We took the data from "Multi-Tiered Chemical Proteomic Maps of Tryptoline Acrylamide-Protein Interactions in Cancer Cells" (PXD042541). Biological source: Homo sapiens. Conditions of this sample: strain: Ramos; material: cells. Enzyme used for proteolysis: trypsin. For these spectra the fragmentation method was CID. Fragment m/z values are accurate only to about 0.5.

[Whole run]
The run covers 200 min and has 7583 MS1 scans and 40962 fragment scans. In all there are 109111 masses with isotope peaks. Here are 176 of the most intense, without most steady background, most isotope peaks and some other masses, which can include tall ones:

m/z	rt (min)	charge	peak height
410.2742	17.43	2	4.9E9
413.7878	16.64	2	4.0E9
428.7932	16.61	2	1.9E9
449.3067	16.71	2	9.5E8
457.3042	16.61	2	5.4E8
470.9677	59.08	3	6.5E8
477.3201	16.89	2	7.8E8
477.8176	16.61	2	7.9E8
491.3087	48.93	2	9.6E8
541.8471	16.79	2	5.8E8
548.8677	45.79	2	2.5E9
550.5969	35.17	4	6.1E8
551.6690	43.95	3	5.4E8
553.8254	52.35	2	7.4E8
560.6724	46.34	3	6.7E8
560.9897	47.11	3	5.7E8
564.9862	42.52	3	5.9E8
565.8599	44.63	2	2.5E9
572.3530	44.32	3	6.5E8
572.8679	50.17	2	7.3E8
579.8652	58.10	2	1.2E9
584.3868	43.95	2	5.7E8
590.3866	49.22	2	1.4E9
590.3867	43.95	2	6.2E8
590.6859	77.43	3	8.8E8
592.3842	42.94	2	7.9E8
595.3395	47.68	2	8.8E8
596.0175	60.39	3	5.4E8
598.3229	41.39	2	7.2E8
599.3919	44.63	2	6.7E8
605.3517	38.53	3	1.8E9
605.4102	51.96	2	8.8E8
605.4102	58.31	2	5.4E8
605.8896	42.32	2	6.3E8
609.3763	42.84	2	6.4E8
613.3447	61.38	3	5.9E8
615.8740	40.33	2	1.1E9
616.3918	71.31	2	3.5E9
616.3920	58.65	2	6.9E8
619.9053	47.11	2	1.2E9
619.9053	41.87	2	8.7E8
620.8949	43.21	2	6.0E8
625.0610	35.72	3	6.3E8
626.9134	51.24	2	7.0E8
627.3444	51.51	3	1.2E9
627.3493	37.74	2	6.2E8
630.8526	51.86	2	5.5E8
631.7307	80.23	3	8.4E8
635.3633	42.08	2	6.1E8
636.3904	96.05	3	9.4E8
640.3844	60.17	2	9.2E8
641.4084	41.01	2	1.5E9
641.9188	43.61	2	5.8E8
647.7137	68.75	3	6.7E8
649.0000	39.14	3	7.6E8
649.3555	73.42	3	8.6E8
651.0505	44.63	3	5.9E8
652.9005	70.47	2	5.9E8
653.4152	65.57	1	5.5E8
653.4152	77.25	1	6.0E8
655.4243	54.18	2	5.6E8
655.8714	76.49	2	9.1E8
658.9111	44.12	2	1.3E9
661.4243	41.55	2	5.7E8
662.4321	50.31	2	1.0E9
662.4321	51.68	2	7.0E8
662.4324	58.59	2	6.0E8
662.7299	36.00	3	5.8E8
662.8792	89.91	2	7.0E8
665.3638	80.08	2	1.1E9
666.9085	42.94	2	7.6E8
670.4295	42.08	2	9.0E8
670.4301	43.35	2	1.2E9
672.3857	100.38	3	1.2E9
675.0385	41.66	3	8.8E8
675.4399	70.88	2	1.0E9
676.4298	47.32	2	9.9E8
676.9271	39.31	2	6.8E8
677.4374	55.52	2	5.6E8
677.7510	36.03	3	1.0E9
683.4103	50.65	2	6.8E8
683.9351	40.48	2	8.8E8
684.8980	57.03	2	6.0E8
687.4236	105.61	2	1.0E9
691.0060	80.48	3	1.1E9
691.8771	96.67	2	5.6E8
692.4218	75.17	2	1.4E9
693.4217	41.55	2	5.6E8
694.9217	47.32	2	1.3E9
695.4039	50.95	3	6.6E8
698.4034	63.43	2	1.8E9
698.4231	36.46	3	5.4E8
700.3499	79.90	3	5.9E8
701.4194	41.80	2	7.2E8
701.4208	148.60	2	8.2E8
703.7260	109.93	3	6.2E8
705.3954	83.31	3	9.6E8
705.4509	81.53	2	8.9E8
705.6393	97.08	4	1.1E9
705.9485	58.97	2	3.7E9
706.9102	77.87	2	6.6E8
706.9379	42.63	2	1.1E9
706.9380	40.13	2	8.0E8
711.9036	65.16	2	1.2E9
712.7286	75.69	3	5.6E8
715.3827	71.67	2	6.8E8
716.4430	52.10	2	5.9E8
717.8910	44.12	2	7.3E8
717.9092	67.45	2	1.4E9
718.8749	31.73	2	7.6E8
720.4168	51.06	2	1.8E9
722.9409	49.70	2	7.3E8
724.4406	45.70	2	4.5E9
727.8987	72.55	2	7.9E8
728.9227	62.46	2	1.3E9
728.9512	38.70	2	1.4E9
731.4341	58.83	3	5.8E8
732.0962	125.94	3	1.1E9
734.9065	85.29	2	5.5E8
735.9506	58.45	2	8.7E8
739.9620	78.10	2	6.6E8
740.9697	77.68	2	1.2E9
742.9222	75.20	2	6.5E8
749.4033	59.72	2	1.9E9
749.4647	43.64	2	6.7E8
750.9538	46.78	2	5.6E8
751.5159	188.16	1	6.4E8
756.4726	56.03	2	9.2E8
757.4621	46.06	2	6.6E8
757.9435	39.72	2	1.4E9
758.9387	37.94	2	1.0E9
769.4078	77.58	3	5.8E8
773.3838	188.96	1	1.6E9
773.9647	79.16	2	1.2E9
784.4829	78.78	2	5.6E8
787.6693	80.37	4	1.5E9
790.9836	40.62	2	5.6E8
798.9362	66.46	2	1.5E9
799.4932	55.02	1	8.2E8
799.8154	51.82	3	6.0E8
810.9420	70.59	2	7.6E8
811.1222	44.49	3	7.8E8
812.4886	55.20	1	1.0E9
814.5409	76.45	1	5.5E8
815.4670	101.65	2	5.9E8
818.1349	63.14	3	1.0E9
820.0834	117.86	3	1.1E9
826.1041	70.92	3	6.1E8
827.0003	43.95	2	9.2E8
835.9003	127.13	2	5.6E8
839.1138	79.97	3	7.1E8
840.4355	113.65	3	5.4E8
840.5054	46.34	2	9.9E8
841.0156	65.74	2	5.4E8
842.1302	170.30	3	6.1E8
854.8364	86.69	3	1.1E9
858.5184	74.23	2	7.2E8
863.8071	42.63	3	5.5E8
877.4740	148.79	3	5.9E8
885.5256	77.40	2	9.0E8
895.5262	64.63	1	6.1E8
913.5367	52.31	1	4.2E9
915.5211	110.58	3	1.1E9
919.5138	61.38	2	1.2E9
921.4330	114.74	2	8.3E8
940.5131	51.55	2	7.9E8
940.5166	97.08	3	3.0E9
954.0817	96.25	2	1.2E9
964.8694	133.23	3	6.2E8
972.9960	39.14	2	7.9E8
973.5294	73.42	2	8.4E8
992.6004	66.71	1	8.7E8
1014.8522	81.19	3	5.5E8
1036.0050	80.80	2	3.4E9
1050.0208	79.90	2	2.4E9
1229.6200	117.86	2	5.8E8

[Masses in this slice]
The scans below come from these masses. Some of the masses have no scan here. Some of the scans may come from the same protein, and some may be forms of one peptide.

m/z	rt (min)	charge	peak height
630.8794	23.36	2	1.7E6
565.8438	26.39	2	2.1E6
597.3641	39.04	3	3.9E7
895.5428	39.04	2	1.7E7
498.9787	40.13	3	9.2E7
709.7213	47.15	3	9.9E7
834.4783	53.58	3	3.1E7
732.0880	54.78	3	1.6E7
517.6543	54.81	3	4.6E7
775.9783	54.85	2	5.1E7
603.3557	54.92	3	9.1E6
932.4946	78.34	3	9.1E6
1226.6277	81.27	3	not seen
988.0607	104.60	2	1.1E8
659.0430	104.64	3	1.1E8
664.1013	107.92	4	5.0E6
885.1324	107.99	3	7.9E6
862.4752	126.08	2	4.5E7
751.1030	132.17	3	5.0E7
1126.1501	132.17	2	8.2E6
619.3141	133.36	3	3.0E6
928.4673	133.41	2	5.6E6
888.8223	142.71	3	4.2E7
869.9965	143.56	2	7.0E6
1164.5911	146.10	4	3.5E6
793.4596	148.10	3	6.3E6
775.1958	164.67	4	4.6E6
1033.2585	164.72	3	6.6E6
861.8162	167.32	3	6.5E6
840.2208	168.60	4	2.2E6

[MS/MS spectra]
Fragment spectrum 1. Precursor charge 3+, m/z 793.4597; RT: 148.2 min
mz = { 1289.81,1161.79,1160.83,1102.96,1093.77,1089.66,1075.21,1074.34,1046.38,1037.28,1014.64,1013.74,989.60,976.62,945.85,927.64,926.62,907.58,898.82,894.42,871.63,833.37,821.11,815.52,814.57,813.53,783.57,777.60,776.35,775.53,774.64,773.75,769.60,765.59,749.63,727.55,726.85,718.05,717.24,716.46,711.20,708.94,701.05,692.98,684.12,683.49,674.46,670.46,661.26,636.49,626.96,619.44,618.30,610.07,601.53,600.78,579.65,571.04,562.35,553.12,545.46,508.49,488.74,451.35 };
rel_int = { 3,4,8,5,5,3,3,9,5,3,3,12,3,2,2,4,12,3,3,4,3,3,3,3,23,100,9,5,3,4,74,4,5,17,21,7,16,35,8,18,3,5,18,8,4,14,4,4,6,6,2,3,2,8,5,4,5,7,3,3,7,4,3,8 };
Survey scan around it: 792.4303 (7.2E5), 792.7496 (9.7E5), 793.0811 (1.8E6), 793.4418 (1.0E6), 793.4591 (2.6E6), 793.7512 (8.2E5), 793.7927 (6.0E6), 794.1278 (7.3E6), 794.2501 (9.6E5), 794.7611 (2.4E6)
Peptide call: EK[TMTpro]LDSVIEFSIPDSLLIR
ID confidence: 0.99
From: Adenylate kinase 2, mitochondrial (AK2, P54819)
Peak identities: b2 = 562.35, y5 = 601.53, b9^2+ = 683.49, y12-18^2+ = 692.98, y6 = 716.46, b10-18^2+ = 718.05, b10^2+ = 726.85, b11-18^2+ = 774.64, b11^2+ = 783.57, y7 = 813.53, y7 isotope = 814.57, y8 = 926.62, y8 isotope = 927.64, b6 = 976.62, b15^2+ = 989.60, y9 = 1013.74, y9 isotope = 1014.64, b7 = 1089.66, y10 = 1160.83, y10 isotope = 1161.79, y11 = 1289.81

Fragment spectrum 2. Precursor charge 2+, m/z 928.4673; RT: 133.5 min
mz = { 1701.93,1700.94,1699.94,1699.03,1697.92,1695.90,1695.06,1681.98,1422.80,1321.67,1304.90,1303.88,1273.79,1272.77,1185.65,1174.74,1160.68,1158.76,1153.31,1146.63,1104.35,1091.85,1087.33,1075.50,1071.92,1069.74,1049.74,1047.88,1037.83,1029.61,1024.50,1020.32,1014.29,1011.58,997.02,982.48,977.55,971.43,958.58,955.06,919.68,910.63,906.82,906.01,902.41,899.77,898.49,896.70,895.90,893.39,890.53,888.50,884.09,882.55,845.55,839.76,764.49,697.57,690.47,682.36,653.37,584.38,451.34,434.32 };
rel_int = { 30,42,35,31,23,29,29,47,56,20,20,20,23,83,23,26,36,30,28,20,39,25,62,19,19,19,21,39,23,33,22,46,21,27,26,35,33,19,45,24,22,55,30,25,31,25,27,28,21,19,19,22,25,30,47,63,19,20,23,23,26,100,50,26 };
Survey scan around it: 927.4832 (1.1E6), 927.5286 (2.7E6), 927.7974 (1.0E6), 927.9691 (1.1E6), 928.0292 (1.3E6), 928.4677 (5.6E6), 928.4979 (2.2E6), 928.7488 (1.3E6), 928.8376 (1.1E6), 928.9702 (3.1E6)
Peptide call: [TMTpro]-ETFYLAQDFFDR
ID confidence: 0.99
From: G1/S-specific cyclin-E1 (CCNE1, P24864) (or a close relative)
Peak identities: b1 = 434.32, y4 = 584.38, y5-17 or b3 = 682.36, b4 = 845.55, y7 = 898.49, p-18^2+ = 919.68, b5 = 958.58, y8 = 1011.58, b6 = 1029.61, y9 = 1174.74, b8 = 1272.77, b8 isotope = 1273.79, y10 = 1321.67, y11 = 1422.80, b11 = 1681.98

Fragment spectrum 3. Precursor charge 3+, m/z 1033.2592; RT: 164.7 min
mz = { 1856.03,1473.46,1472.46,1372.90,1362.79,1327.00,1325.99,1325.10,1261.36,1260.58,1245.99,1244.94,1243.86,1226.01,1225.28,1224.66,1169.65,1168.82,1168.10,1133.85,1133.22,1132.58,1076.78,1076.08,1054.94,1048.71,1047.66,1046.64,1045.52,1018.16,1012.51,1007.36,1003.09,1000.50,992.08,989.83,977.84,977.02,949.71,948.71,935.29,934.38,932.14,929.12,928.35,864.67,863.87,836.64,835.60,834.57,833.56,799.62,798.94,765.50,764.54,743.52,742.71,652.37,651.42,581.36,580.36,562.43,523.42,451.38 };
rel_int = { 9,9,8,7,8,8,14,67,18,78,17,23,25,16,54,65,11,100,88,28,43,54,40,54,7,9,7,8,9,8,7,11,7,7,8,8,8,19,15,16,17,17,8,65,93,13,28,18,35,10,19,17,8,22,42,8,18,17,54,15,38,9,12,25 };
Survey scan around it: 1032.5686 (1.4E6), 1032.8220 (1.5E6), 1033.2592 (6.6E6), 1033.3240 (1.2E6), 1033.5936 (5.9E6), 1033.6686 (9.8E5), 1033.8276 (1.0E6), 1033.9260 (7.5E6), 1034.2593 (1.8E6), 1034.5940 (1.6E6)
Peptide call: [TMTpro]-AWRDPDEPVLLEEPVVLALAEK[TMTpro]
ID confidence: 0.99
From: Aldo-keto reductase family 1 member A1 (AKR1A1, P14550)
Peak identities: y1 = 451.38, b6^2+ = 523.42, b2 = 562.43, y2 = 580.36, y2 isotope = 581.36, y3 = 651.42, y3 isotope = 652.37, b10^2+ or y11-18^2+ = 742.71, y4 = 764.54, y4 isotope = 765.50, b4 = 833.56, b4 isotope = 834.57, y5 = 835.60, y5 isotope = 836.64, b13^2+ = 928.35, y6 = 948.71, b6 = 1045.52, b6 isotope = 1046.64, b17^2+ = 1132.58, y18^2+ = 1133.22, b18^2+ = 1168.10, b19^2+ = 1224.66, y9 = 1243.86, y9 isotope = 1244.94, y10 = 1372.90

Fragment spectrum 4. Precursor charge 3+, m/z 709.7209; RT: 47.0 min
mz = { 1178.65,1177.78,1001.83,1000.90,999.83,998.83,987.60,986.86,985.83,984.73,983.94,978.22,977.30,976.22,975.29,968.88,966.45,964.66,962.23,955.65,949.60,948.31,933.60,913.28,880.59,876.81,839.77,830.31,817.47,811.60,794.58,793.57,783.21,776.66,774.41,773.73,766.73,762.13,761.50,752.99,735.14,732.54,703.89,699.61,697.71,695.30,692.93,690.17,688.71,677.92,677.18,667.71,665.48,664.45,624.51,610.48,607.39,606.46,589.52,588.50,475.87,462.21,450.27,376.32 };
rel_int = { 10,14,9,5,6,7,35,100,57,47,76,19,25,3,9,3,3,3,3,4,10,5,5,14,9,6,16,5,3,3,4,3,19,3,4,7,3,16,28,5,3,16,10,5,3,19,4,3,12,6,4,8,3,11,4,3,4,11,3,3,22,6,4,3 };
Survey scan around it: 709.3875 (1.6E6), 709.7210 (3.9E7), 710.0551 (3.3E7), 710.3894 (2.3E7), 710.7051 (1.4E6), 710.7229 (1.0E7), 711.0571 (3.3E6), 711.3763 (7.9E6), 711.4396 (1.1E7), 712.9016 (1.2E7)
Peptide call: [TMTpro]-ATETSRPSLSETLFQR
ID confidence: 0.99
From: Phosphatidylinositol 3,4,5-trisphosphate 5-phosphatase 1 (INPP5D, Q92835)
Peak identities: b1 = 376.32, y3 = 450.27, b6^2+ = 475.87, b3-18 = 588.50, b3 = 606.46, b3 isotope = 607.39, b9^2+ = 624.51, y5 = 664.45, y5 isotope = 665.48, y11^2+ = 667.71, p-18^3+ = 703.89, b11^2+ = 732.54, y13^2+ = 761.50, b12^2+ = 783.21, y6 = 793.57, b5 = 794.58, b13^2+ = 839.77, y15^2+ = 876.81, y7 = 880.59, b14^2+ = 913.28, b6-17 = 933.60, b15^2+ = 977.30, y10 = 1177.78, y10 isotope = 1178.65

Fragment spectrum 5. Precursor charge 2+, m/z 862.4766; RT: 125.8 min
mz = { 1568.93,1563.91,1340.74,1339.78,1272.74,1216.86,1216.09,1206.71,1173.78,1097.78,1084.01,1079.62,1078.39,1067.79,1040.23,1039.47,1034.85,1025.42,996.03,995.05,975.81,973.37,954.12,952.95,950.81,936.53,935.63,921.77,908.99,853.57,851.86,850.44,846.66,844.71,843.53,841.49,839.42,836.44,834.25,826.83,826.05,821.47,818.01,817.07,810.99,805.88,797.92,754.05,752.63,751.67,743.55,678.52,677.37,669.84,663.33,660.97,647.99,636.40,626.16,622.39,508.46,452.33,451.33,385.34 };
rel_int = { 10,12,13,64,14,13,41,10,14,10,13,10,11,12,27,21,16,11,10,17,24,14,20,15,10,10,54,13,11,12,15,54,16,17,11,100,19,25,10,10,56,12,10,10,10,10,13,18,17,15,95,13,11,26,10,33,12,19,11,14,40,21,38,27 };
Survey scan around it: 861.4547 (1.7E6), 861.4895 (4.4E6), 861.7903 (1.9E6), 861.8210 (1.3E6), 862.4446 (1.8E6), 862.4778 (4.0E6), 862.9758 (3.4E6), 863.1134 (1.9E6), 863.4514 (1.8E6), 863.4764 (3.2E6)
Peptide call: [TMTpro]-FVAEVTC[Carbamidomethyl]LDPLR
ID confidence: 0.98
From: Kelch-like protein 6 (KLHL6, Q8WZ60)
Peak identities: y3 = 385.34, b3 = 622.39, b4 = 751.67, b5 = 850.44, p-18^2+ = 853.57, y8 = 973.37, y10 = 1173.78, b8-18 = 1206.71, y11 = 1272.74, b9 = 1339.78, b9 isotope = 1340.74

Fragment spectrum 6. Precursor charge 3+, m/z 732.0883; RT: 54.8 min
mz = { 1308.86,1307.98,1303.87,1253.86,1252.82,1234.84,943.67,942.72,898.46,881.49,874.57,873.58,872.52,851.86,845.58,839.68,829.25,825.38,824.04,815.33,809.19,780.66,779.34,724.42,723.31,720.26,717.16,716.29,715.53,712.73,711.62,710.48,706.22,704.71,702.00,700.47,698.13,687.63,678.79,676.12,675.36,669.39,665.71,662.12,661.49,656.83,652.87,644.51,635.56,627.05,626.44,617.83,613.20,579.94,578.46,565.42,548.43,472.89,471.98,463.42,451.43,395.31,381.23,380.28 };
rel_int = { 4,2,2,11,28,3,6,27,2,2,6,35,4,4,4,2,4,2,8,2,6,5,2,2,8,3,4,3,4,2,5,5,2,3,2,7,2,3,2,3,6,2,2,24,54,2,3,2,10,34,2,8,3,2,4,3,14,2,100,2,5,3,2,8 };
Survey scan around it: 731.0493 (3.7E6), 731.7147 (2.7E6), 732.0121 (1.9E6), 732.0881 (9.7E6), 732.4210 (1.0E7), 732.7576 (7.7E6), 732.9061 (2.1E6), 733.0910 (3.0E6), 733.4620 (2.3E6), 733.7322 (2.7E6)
Peptide call: [TMTpro]-GESPPTPPGQPPISPK[TMTpro]
ID confidence: 0.99
From: Phosphatidylinositol 3,4,5-trisphosphate 5-phosphatase 1 (INPP5D, Q92835)
Peak identities: y1 = 451.43, a2 = 463.42, y6^2+ = 471.98, y2 = 548.43, b3 = 578.46, y9^2+ = 613.20, b10^2+ = 627.05, y3 = 635.56, y10^2+ = 661.49, b13^2+ = 780.66, y13^2+ = 809.19, b14^2+ = 824.04, b6 = 873.58, b6 isotope = 874.57, y6 = 942.72, y6 isotope = 943.67, b10 = 1252.82, b10 isotope = 1253.86, y10-18 = 1303.87

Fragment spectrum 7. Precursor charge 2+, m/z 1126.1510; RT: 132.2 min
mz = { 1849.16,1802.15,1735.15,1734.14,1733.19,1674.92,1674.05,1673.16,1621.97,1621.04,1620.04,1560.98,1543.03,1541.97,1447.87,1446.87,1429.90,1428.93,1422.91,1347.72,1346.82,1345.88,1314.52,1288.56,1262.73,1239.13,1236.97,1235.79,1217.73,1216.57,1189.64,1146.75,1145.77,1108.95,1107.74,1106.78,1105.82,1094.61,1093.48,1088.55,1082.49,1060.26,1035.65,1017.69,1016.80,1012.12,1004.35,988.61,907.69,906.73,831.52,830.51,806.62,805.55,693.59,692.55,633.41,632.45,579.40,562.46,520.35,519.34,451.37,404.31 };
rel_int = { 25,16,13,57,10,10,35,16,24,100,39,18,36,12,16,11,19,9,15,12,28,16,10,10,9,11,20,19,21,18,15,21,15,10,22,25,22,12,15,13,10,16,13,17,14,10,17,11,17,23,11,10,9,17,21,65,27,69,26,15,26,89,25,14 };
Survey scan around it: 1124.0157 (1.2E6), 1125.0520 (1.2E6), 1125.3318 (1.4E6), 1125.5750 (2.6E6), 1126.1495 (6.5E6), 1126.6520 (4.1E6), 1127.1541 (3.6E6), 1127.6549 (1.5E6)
Peptide call: [TMTpro]-VDLPTWEAETIIQK[TMTpro]
ID confidence: 0.99
From: Phosphatidylinositol 3,4,5-trisphosphate 5-phosphatase 1 (INPP5D, Q92835)
Peak identities: b1 = 404.31, y1 = 451.37, b2 = 519.34, b2 isotope = 520.35, y2-17 = 562.46, y2 = 579.40, b3 = 632.45, b3 isotope = 633.41, y3 = 692.55, y3 isotope = 693.59, y4 = 805.55, y4 isotope = 806.62, b5 = 830.51, y5 = 906.73, y5 isotope = 907.69, a6 = 988.61, y6-18 = 1017.69, y6 = 1035.65, y7 = 1106.78, y7 isotope = 1107.74, b7 = 1145.77, b8 = 1216.57, y8-18 = 1217.73, y8 = 1235.79, b9 = 1345.88, b10 = 1446.87, b11-18 = 1541.97, y11 = 1620.04, y12 = 1733.19

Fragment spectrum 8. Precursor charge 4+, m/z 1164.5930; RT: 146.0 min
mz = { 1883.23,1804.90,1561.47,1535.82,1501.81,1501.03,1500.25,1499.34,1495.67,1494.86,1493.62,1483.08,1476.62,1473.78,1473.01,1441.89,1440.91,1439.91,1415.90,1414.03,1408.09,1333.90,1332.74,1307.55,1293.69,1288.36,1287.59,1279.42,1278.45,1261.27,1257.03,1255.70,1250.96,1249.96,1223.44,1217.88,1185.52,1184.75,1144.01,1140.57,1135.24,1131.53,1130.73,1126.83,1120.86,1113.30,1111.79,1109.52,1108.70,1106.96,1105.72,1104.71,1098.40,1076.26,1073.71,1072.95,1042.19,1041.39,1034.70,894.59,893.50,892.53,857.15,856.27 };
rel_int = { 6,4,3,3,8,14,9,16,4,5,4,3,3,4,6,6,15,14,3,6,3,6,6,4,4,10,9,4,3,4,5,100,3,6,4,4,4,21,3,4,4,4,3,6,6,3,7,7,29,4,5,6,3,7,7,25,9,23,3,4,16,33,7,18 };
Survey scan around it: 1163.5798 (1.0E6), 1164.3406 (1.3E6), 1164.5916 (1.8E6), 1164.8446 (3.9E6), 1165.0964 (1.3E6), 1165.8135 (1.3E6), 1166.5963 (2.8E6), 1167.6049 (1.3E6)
Peptide call: [TMTpro]-LC[Carbamidomethyl]QADPDLDSDK[TMTpro]DETGAYLIDRDPTYFGPVLN[Deamidated]YLR
ID confidence: 0.45
Runners-up: [TMTpro]-LC[Carbamidomethyl]QADPDLDSDK[TMTpro]DETGAYLIDRDPTYFGPVLNYLR at M+1, 0.15
Deamidation and a 13C precursor both add about 1 Da.
From: BTB/POZ domain-containing protein KCTD5 (KCTD5, Q9NXV2), if the peptide is right
Peak identities for the leading candidate: y14^2+ = 856.27, b5 = 892.53, b5 isotope = 893.50, y24^3+ or b13^2+ = 1041.39, b23^3+ = 1072.95, b7 = 1104.71, b7 isotope = 1105.72, y18^2+ or y26^3+ = 1108.70, y19^2+ = 1144.01, y28^3+ = 1184.75, y30^3+ = 1255.70, b9 = 1332.74, b9 isotope = 1333.90, y12 = 1440.91, y12 isotope = 1441.89, y24^2+ = 1561.47

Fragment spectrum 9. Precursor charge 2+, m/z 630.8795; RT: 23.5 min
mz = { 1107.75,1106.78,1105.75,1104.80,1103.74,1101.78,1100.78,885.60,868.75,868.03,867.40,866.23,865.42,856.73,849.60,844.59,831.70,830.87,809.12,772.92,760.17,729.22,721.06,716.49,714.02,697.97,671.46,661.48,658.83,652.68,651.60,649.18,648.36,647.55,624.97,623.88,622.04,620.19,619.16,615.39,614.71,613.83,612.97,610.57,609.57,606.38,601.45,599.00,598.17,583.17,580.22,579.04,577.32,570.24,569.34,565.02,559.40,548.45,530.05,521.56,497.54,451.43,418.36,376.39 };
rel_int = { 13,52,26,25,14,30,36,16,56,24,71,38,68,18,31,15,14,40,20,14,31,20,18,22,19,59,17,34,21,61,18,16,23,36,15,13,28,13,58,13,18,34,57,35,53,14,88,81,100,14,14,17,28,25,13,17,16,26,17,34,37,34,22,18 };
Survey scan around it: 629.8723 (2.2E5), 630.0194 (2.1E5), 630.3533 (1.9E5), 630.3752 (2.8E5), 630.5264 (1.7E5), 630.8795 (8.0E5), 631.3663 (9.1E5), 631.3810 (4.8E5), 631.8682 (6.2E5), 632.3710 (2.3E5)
Peptide call: not identified

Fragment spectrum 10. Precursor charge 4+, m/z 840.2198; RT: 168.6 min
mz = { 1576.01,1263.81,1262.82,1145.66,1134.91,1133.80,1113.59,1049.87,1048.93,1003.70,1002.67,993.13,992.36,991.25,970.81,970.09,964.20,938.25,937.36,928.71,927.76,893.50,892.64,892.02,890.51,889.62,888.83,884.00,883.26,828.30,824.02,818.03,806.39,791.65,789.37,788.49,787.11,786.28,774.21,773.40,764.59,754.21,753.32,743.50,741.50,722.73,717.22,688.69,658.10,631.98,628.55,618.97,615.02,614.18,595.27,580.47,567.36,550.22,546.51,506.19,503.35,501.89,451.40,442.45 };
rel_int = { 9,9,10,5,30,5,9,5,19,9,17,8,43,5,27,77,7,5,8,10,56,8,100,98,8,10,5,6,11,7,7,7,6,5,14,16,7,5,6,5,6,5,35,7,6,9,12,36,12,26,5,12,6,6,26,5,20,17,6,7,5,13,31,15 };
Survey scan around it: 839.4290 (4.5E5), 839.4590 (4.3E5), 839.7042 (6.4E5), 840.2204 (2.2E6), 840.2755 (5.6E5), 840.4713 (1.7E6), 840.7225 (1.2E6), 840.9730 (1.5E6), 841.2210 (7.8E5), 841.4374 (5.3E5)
Peptide call: [TMTpro]-LLWGDIMELEAPLEESESQK[TMTpro]K[TMTpro]
ID confidence: 0.99
From: ATP-dependent RNA helicase DDX50 (DDX50, Q9BQ39)
Peak identities: y2^2+ = 442.45, y1 = 451.40, b6^2+ = 501.89, a2 = 503.35, y3^2+ = 506.19, y4^2+ = 550.22, b7^2+ = 567.36, y10^3+ = 595.27, y11^3+ = 618.97, b8^2+ = 631.98, y6^2+ = 658.10, b3 = 717.22, y7^2+ = 722.73, b10^2+ = 753.32, y8^2+ = 787.11, b11^2+ = 788.49, b5 = 889.62, y10^2+ = 892.02, y11^2+ = 927.76, y12^2+ = 992.36, b6 = 1002.67, b6 isotope = 1003.70, y13^2+ = 1048.93, y14^2+ = 1113.59, b8 = 1262.82, b8 isotope = 1263.81, b11 = 1576.01

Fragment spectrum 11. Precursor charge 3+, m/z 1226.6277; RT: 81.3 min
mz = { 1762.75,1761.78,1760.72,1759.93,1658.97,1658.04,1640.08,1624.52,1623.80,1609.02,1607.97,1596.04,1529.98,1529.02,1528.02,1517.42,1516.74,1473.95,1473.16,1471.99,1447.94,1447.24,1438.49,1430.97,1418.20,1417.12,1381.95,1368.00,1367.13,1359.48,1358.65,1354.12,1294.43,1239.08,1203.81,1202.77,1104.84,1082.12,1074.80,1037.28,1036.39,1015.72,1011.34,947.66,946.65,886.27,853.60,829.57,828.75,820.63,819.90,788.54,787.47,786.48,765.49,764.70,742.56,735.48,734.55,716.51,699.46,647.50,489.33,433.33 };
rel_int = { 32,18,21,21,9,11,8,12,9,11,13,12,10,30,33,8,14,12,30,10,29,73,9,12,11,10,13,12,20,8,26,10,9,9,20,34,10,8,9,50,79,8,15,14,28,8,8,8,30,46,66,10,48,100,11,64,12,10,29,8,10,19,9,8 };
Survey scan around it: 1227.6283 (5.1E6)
Peptide call: [TMTpro]-QTLSPDQQPTAWSYDQPPK[TMTpro]DSPLGPC[Carbamidomethyl]R
ID confidence: 0.99
From: Phosphatidylinositol 3,4,5-trisphosphate 5-phosphatase 1 (INPP5D, Q92835)
Peak identities: b1 = 433.33, y4 = 489.33, b3 = 647.50, y6 = 699.46, b4-18 = 716.51, b4 = 734.55, b4 isotope = 735.48, y11^2+ = 764.70, y7 = 786.48, y7 isotope = 787.47, y12^2+ = 828.75, y13^2+ = 886.27, b6 = 946.65, b6 isotope = 947.66, y15^2+ or y24^3+ = 1011.34, b7 = 1074.80, b8 = 1202.77, b8 isotope = 1203.81, y19^2+ = 1239.08, y21^2+ = 1367.13, y10 = 1430.97, b11 = 1471.99, y23^2+ = 1473.16, y11 = 1528.02, y11 isotope = 1529.02, b24^2+ or y26^2+ = 1623.80, b12 = 1658.04, b12 isotope = 1658.97

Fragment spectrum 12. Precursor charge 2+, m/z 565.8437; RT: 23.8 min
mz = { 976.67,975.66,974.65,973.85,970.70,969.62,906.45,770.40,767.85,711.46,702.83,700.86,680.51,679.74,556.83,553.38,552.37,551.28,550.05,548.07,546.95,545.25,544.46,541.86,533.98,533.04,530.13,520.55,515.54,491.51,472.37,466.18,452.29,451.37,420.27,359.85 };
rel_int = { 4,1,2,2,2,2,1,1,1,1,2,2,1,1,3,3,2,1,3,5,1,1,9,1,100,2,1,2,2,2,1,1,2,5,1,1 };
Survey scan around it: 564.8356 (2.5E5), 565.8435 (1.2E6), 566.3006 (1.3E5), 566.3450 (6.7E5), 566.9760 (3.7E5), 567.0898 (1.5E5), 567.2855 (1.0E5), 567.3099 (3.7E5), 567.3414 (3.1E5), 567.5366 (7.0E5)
Peptide call: [Acetyl]-PELAVQK[TMTpro]
ID confidence: 0.70
From: 26S proteasome non-ATPase regulatory subunit 7 (PSMD7, P51665), if the peptide is right
Peak identities: y1 = 451.37, y1 isotope = 452.29, b5 = 552.37, p-18^2+ = 556.83, y6-18 = 973.85

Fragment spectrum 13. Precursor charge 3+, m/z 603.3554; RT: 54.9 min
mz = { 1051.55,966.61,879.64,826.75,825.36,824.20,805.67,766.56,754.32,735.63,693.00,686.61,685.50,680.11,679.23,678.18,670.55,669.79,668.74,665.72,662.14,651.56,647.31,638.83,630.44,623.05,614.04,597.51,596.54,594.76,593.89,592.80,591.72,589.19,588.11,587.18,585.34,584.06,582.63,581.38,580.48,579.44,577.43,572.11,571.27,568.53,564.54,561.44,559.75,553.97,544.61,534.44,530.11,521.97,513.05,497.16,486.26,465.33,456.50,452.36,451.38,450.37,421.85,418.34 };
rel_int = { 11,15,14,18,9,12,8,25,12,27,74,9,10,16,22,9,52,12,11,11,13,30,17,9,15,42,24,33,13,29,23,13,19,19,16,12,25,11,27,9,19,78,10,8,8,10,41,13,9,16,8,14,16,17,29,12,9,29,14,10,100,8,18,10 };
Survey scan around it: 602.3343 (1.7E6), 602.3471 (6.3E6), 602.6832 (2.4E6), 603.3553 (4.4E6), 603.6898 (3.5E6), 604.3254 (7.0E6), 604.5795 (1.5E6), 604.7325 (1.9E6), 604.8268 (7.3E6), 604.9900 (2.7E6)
Peptide call: [TMTpro]-LADTHSLDSLK[TMTpro]
ID confidence: 0.90
From: Kelch-like protein 6 (KLHL6, Q8WZ60)
Peak identities: b1 = 418.34, b5^2+ = 421.85, y1 = 451.38, y1 isotope = 452.36, b6^2+ = 465.33, b7^2+ = 521.97, y2 = 564.54, b8^2+ = 579.44, p-18^3+ = 597.51, b9^2+ = 623.05, y3 = 651.56, b10-18^2+ = 670.55, y4 = 766.56, y5 = 879.64, y6 = 966.61

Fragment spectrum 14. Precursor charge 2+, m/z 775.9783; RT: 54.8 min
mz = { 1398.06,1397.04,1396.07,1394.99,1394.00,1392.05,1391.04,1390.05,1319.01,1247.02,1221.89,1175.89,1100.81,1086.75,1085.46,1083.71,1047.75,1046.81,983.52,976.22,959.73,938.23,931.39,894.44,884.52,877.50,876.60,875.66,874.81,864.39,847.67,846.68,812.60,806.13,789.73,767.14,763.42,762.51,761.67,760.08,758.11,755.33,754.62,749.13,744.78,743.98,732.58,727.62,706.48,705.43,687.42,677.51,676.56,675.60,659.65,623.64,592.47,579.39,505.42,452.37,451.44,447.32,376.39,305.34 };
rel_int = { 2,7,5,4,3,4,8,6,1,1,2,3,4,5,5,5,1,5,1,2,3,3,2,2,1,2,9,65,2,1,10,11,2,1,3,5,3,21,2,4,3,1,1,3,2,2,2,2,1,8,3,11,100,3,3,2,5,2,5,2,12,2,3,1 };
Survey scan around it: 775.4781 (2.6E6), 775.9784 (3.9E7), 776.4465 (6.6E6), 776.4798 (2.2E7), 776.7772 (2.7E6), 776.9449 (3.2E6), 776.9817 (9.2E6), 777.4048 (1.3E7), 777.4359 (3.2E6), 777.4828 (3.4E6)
Peptide call: [TMTpro]-AESLGIPQK[TMTpro]
ID confidence: 0.99
From: Phosphatidylinositol 3,4,5-trisphosphate 5-phosphatase 1 (INPP5D, Q92835)
Peak identities: b1 = 376.39, y1 = 451.44, y1 isotope = 452.37, b2 = 505.42, b3 = 592.47, y3-17 = 659.65, y3 = 676.56, y3 isotope = 677.51, b4-18 = 687.42, b4 = 705.43, b4 isotope = 706.48, b5 = 762.51, b5 isotope = 763.42, p-18^2+ = 767.14, y4 = 789.73, y5 = 846.68, b6 = 875.66, b6 isotope = 876.60, y6 = 959.73, y7 = 1046.81, y7 isotope = 1047.75, b8-17 = 1083.71, b8 = 1100.81, y8 = 1175.89

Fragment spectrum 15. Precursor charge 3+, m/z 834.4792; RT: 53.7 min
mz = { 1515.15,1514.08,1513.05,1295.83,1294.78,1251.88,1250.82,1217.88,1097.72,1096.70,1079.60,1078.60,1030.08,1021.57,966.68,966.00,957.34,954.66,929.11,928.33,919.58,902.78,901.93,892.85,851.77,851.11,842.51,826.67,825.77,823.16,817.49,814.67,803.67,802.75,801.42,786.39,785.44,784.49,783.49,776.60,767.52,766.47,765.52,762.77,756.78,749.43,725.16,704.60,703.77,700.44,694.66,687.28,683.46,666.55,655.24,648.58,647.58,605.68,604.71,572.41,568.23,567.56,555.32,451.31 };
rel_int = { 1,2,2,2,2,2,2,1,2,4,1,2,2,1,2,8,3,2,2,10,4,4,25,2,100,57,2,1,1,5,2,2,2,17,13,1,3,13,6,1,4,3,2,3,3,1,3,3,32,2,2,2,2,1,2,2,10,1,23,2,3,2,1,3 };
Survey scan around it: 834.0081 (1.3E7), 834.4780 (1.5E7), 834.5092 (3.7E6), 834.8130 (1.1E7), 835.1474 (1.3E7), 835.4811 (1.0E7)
Peptide call: SEINQQTPPTPTPRPPLPVK[TMTpro]
ID confidence: 0.99
From: Phosphatidylinositol 3,4,5-trisphosphate 5-phosphatase 1 (INPP5D, Q92835)
Peak identities: y1 = 451.31, y8^2+ = 604.71, y3 = 647.58, y3 isotope = 648.58, y9^2+ = 655.24, y10-18^2+ = 694.66, b6 = 700.44, y10^2+ = 703.77, y18^3+ = 762.77, b14-18^2+ = 765.52, b7-18 = 783.49, b7-17 = 784.49, b7-17 isotope = 785.44, b7 = 801.42, y12^2+ = 802.75, b15^2+ = 823.16, y13^2+ = 851.11, y14^2+ = 901.93, b17^2+ = 928.33, y6 = 954.66, y15^2+ = 966.00, b10-18 = 1078.60, b10-18 isotope = 1079.60, b10 = 1096.70, b10 isotope = 1097.72

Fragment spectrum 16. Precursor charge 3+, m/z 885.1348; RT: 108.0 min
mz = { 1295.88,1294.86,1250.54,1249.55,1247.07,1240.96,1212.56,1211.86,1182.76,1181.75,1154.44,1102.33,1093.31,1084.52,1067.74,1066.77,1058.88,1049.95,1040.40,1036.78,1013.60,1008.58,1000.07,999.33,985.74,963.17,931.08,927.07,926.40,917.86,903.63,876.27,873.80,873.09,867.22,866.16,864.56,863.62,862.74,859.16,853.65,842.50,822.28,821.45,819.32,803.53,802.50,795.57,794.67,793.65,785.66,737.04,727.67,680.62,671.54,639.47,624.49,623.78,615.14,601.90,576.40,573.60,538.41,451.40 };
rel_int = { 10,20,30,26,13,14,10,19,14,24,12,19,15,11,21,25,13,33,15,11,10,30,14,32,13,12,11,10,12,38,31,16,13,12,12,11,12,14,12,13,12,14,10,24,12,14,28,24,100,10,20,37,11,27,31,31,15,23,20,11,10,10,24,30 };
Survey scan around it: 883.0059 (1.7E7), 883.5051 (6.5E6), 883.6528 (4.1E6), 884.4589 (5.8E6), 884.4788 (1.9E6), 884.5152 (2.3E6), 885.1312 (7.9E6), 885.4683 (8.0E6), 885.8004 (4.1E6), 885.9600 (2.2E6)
Peptide call: [TMTpro]-GVDAETMHTLLDYTYTSK[TMTpro]
ID confidence: 0.99
From: Kelch-like protein 6 (KLHL6, Q8WZ60)
Peak identities: y1 = 451.40, y2 = 538.41, b8^2+ = 573.60, b3 = 576.40, y3 = 639.47, b10-18^2+ = 671.54, b10^2+ = 680.62, b11^2+ = 737.04, b12^2+ = 794.67, y4 = 802.50, y4 isotope = 803.53, b13^2+ = 876.27, y5 = 903.63, b15-18^2+ = 999.33, b7 = 1008.58, b16^2+ = 1058.88, y6 = 1066.77, y6 isotope = 1067.74, b17^2+ = 1102.33, y7 = 1181.75, y7 isotope = 1182.76, y8 = 1294.86, y8 isotope = 1295.88

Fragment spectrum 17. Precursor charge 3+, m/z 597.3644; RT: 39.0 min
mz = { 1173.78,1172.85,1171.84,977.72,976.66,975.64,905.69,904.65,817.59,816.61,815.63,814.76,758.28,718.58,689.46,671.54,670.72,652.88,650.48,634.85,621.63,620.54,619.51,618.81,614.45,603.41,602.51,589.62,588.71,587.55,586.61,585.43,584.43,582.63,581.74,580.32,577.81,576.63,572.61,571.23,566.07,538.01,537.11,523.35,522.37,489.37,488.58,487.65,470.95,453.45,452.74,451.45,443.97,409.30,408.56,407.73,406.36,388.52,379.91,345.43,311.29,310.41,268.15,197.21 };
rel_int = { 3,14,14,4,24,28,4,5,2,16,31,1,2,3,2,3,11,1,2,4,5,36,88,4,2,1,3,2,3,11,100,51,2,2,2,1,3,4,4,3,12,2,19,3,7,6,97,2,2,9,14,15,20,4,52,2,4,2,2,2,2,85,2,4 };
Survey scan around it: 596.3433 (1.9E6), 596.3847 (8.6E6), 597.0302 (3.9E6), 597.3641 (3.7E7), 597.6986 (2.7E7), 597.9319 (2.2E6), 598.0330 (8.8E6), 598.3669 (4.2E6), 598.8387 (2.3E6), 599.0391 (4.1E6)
Peptide call: [TMTpro]-TPVSSQAPVPAK[TMTpro]
ID confidence: 0.99
From: Phosphatidylinositol 3,4,5-trisphosphate 5-phosphatase 1 (INPP5D, Q92835)
Peak identities: y3^2+ = 310.41, b1 = 406.36, y5^2+ = 408.56, y6^2+ or b6-18^2+ = 443.97, y1 = 451.45, b6^2+ = 452.74, b7^2+ = 488.58, y2 = 522.37, y2 isotope = 523.35, b8^2+ = 537.11, b9^2+ = 586.61, y3 = 619.51, y3 isotope = 620.54, b10^2+ = 634.85, b11^2+ = 670.72, b4 = 689.46, y4 = 718.58, y5 = 815.63, y5 isotope = 816.61, b6 = 904.65, b7 = 975.64, b9 = 1171.84

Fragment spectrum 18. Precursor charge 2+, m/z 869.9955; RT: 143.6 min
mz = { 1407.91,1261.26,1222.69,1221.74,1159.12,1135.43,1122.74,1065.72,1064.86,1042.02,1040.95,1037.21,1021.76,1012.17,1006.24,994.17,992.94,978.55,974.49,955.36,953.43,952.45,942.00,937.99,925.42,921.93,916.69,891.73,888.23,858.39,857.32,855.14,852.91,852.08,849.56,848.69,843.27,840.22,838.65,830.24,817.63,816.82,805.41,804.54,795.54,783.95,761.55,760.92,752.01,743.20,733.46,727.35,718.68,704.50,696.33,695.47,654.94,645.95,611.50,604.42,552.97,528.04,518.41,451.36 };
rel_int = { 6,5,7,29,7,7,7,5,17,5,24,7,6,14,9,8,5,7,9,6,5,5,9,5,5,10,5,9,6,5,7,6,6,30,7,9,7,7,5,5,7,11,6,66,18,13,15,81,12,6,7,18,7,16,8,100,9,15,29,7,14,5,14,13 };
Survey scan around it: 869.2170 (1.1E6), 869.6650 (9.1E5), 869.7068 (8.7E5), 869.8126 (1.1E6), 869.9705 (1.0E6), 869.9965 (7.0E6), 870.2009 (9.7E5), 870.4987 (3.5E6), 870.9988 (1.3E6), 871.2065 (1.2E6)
Peptide call: [TMTpro]-SLVEASSSGVSVLSL
ID confidence: 0.99
From: Proliferation-associated protein 2G4 (PA2G4, Q9UQ80)
Peak identities: y5 = 518.41, b3 = 604.42, b4 = 733.46, y8 = 761.55, b5 = 804.54, b5 isotope = 805.41, y9 = 848.69, b6 = 891.73, b7 = 978.55, b9 = 1122.74, b10 = 1221.74, b10 isotope = 1222.69, b12 = 1407.91

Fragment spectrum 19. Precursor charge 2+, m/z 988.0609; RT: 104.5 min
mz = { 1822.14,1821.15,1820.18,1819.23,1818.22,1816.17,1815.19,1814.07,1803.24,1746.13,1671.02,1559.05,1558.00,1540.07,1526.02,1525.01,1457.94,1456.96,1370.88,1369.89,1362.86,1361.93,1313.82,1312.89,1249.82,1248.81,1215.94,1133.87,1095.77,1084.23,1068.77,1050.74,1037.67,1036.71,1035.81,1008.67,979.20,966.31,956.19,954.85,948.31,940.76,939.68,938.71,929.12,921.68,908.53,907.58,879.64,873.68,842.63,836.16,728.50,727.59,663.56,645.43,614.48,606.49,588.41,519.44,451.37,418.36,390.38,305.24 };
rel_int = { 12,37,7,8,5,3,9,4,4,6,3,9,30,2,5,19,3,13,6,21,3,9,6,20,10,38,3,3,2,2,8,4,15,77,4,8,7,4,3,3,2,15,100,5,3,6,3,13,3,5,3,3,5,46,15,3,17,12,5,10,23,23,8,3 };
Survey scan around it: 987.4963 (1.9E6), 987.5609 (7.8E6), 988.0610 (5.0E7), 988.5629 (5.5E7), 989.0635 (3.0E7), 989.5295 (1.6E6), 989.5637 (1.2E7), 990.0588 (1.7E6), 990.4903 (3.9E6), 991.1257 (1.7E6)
Peptide call: [TMTpro]-ITSGPFEPDLYK[TMTpro]
ID confidence: 0.99
From: Proliferation-associated protein 2G4 (PA2G4, Q9UQ80)
Peak identities: a1 = 390.38, b1 = 418.36, y1 = 451.37, b2 = 519.44, b3-18 = 588.41, b3 = 606.49, y2 = 614.48, b4-18 = 645.43, b4 = 663.56, y3 = 727.59, y3 isotope = 728.50, y4 = 842.63, a6 = 879.64, b6 = 907.58, b6 isotope = 908.53, y5-18 = 921.68, y5 = 939.68, y5 isotope = 940.76, p-18^2+ = 979.20, a7 = 1008.67, b7 = 1036.71, b7 isotope = 1037.67, y6-18 = 1050.74, y6 = 1068.77, b8 = 1133.87, y7 = 1215.94, b9 = 1248.81, b9 isotope = 1249.82, y8 = 1312.89, y8 isotope = 1313.82, b10 = 1361.93, b10 isotope = 1362.86, y9 = 1369.89, y9 isotope = 1370.88, y10 = 1456.96, y10 isotope = 1457.94, b11 = 1525.01, b11 isotope = 1526.02, y11-18 = 1540.07, y11 = 1558.00, y11 isotope = 1559.05

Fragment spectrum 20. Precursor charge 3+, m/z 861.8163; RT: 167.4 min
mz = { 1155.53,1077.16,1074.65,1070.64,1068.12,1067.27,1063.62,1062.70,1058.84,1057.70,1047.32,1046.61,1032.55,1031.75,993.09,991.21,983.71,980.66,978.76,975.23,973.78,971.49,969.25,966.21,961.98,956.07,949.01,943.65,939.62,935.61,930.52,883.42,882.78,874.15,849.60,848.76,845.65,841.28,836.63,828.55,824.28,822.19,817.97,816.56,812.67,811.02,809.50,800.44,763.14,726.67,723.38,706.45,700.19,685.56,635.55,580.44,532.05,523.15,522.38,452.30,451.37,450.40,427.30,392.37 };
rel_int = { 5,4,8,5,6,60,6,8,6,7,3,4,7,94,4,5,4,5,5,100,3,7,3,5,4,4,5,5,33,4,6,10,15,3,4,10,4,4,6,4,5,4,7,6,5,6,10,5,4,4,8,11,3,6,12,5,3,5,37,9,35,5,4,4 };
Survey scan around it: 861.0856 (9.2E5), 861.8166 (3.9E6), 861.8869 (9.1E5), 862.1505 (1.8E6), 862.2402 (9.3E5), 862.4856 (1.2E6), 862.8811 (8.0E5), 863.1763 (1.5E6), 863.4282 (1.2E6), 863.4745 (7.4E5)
Peptide call: [TMTpro]-SPSFPLEPDDEVFLAIAK[TMTpro]
ID confidence: 0.99
From: TBC1 domain family member 7 (TBC1D7, Q9P0N9)
Peak identities: b1 = 392.37, y1 = 451.37, y1 isotope = 452.30, y2 = 522.38, y3 = 635.55, y4 = 706.45, b4 = 723.38, b12^2+ = 809.50, b13^2+ = 883.42, b14^2+ = 939.62, b15^2+ = 975.23, b16^2+ = 1031.75, b7 = 1062.70, b7 isotope = 1063.62, b17^2+ = 1067.27

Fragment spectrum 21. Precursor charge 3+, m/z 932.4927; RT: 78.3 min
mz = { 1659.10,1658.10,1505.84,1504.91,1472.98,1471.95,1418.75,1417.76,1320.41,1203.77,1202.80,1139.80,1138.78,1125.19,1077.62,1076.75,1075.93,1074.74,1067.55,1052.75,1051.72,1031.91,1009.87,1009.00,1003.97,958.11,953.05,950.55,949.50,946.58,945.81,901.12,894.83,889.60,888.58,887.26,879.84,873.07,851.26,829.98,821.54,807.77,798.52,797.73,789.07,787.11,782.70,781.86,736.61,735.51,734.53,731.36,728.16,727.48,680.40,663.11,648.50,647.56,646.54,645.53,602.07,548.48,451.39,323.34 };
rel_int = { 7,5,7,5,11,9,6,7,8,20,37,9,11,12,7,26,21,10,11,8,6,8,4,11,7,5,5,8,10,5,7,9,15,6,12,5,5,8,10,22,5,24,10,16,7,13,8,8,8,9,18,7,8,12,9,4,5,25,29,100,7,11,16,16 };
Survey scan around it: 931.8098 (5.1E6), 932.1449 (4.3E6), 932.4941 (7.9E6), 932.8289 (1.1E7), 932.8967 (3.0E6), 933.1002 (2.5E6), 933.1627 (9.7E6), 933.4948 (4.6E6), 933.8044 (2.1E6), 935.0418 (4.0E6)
Against scan 11, the neutral mass is about 882.40 Da lighter. Shared peaks include scan 11's b4, b7, b8, b11 and b12. Shifted by that mass, divided by the ion's charge: that scan's y10 to 548.48 (y2 here), y11 to 645.53 (y3 here), y11^2+ to 323.34 (y3^2+ here), y19^2+ to 797.73 (y11^2+ here), y23^2+ to 1031.91 (y15^2+ here).
Peptide call: [TMTpro]-QTLSPDQQPTAWSYDQPPK[TMTpro]
ID confidence: 0.99
From: Phosphatidylinositol 3,4,5-trisphosphate 5-phosphatase 1 (INPP5D, Q92835)
Peak identities: y3^2+ = 323.34, y1 = 451.39, y2 = 548.48, y3 = 645.53, y3 isotope = 646.54, y8^2+ = 663.11, b11-18^2+ = 727.48, b4 = 734.53, b4 isotope = 735.51, y11^2+ = 797.73, b13^2+ = 873.07, y5 = 888.58, y5 isotope = 889.60, b14-18^2+ = 945.81, y15^2+ = 1031.91, y6 = 1051.72, b7 = 1074.74, b16^2+ = 1075.93, y7 = 1138.78, y7 isotope = 1139.80, b8 = 1202.80, b8 isotope = 1203.77, b11 = 1471.95, b12 = 1658.10, b12 isotope = 1659.10

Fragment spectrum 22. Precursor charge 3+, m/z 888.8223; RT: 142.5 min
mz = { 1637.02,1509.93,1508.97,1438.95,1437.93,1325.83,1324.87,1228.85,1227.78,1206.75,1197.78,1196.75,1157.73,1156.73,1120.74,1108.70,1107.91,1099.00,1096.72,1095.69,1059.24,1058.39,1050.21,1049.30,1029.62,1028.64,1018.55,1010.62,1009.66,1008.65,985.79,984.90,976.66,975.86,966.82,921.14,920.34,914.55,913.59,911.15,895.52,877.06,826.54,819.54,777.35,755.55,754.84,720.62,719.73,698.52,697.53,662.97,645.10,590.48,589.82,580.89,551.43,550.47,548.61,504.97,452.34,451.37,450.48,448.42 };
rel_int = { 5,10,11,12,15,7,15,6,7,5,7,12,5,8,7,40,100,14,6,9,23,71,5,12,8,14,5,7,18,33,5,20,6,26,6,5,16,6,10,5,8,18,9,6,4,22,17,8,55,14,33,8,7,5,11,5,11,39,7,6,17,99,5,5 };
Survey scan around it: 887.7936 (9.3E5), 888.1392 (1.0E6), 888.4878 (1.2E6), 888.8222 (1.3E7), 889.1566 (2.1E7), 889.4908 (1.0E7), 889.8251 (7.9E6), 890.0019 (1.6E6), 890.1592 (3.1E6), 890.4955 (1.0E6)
Peptide call: [TMTpro]-AIQDYLSTQLAQDSEFVK[TMTpro]
ID confidence: 0.99
From: Phosphatidylinositol 3,4,5-trisphosphate 5-phosphatase 1 (INPP5D, Q92835)
Peak identities: y1 = 451.37, y1 isotope = 452.34, y2 = 550.47, y2 isotope = 551.43, b9^2+ = 662.97, y3 = 697.53, y3 isotope = 698.52, b10^2+ = 719.73, b11^2+ = 754.84, y4 = 826.54, b5 = 895.52, b14-18^2+ = 911.15, y5 = 913.59, y5 isotope = 914.55, b14^2+ = 920.34, b15-18^2+ = 975.86, b15^2+ = 984.90, b6 = 1008.65, b6 isotope = 1009.66, y6 = 1028.64, y6 isotope = 1029.62, b16-18^2+ = 1049.30, b16^2+ = 1058.39, b7 = 1095.69, b7 isotope = 1096.72, b17^2+ = 1107.91, y7 = 1156.73, y7 isotope = 1157.73, b8 = 1196.75, b8 isotope = 1197.78, y8 = 1227.78, y8 isotope = 1228.85, b9 = 1324.87, b9 isotope = 1325.83, b10 = 1437.93, b10 isotope = 1438.95, b11 = 1508.97, b11 isotope = 1509.93, b12 = 1637.02

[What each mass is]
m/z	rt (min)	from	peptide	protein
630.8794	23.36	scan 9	not assigned	-
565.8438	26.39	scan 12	[Acetyl]-PELAVQK[TMTpro] (uncertain)	PSMD7, if the peptide is right
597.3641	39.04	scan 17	[TMTpro]-TPVSSQAPVPAK[TMTpro]	INPP5D
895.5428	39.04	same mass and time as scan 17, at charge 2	[TMTpro]-TPVSSQAPVPAK[TMTpro]	INPP5D
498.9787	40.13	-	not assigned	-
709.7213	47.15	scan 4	[TMTpro]-ATETSRPSLSETLFQR	INPP5D
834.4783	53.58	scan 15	SEINQQTPPTPTPRPPLPVK[TMTpro]	INPP5D
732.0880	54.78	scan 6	[TMTpro]-GESPPTPPGQPPISPK[TMTpro]	INPP5D
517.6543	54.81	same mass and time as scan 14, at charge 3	[TMTpro]-AESLGIPQK[TMTpro]	INPP5D
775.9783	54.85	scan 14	[TMTpro]-AESLGIPQK[TMTpro]	INPP5D
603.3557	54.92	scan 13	[TMTpro]-LADTHSLDSLK[TMTpro]	KLHL6
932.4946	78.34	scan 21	[TMTpro]-QTLSPDQQPTAWSYDQPPK[TMTpro]	INPP5D
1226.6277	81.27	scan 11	[TMTpro]-QTLSPDQQPTAWSYDQPPK[TMTpro]DSPLGPC[Carbamidomethyl]R	INPP5D
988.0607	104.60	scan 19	[TMTpro]-ITSGPFEPDLYK[TMTpro]	PA2G4
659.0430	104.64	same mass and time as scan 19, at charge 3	[TMTpro]-ITSGPFEPDLYK[TMTpro]	PA2G4
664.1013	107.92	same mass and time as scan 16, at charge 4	[TMTpro]-GVDAETMHTLLDYTYTSK[TMTpro]	KLHL6
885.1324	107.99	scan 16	[TMTpro]-GVDAETMHTLLDYTYTSK[TMTpro]	KLHL6
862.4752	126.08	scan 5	[TMTpro]-FVAEVTC[Carbamidomethyl]LDPLR	KLHL6
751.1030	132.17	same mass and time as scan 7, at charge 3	[TMTpro]-VDLPTWEAETIIQK[TMTpro]	INPP5D
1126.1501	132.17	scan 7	[TMTpro]-VDLPTWEAETIIQK[TMTpro]	INPP5D
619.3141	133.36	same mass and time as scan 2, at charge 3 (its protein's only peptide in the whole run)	[TMTpro]-ETFYLAQDFFDR	CCNE1 (or a close relative) (rests on one peptide)
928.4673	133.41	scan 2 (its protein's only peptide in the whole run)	[TMTpro]-ETFYLAQDFFDR	CCNE1 (or a close relative) (rests on one peptide)
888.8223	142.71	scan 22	[TMTpro]-AIQDYLSTQLAQDSEFVK[TMTpro]	INPP5D
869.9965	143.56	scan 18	[TMTpro]-SLVEASSSGVSVLSL	PA2G4
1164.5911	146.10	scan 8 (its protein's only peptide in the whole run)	[TMTpro]-LC[Carbamidomethyl]QADPDLDSDK[TMTpro]DETGAYLIDRDPTYFGPVLN[Deamidated]YLR (only a guess)	KCTD5, if the peptide is right (rests on one peptide)
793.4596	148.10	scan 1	EK[TMTpro]LDSVIEFSIPDSLLIR	AK2
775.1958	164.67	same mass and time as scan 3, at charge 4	[TMTpro]-AWRDPDEPVLLEEPVVLALAEK[TMTpro]	AKR1A1
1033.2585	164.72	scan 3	[TMTpro]-AWRDPDEPVLLEEPVVLALAEK[TMTpro]	AKR1A1
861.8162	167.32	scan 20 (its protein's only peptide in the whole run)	[TMTpro]-SPSFPLEPDDEVFLAIAK[TMTpro]	TBC1D7 (rests on one peptide)
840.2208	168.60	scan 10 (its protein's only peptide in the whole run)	[TMTpro]-LLWGDIMELEAPLEESESQK[TMTpro]K[TMTpro]	DDX50 (rests on one peptide)

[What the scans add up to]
- Scans 4, 6, 7, 11, 14, 15, 17, 21 and 22: 9 peptides of Phosphatidylinositol 3,4,5-trisphosphate 5-phosphatase 1 (INPP5D, Q92835). These scans cover residues 152-167, 183-200, 305-313, 592-605, 931-973, 1108-1119 and 1127-1146 of its 1189 residues.
- Scans 5, 13 and 16: 3 peptides of Kelch-like protein 6 (KLHL6, Q8WZ60). These scans cover residues 117-134, 180-190 and 333-344 of its 621 residues.
- Scans 18 and 19: 2 peptides of Proliferation-associated protein 2G4 (PA2G4, Q9UQ80). These scans cover residues 34-48 and 333-344 of its 394 residues.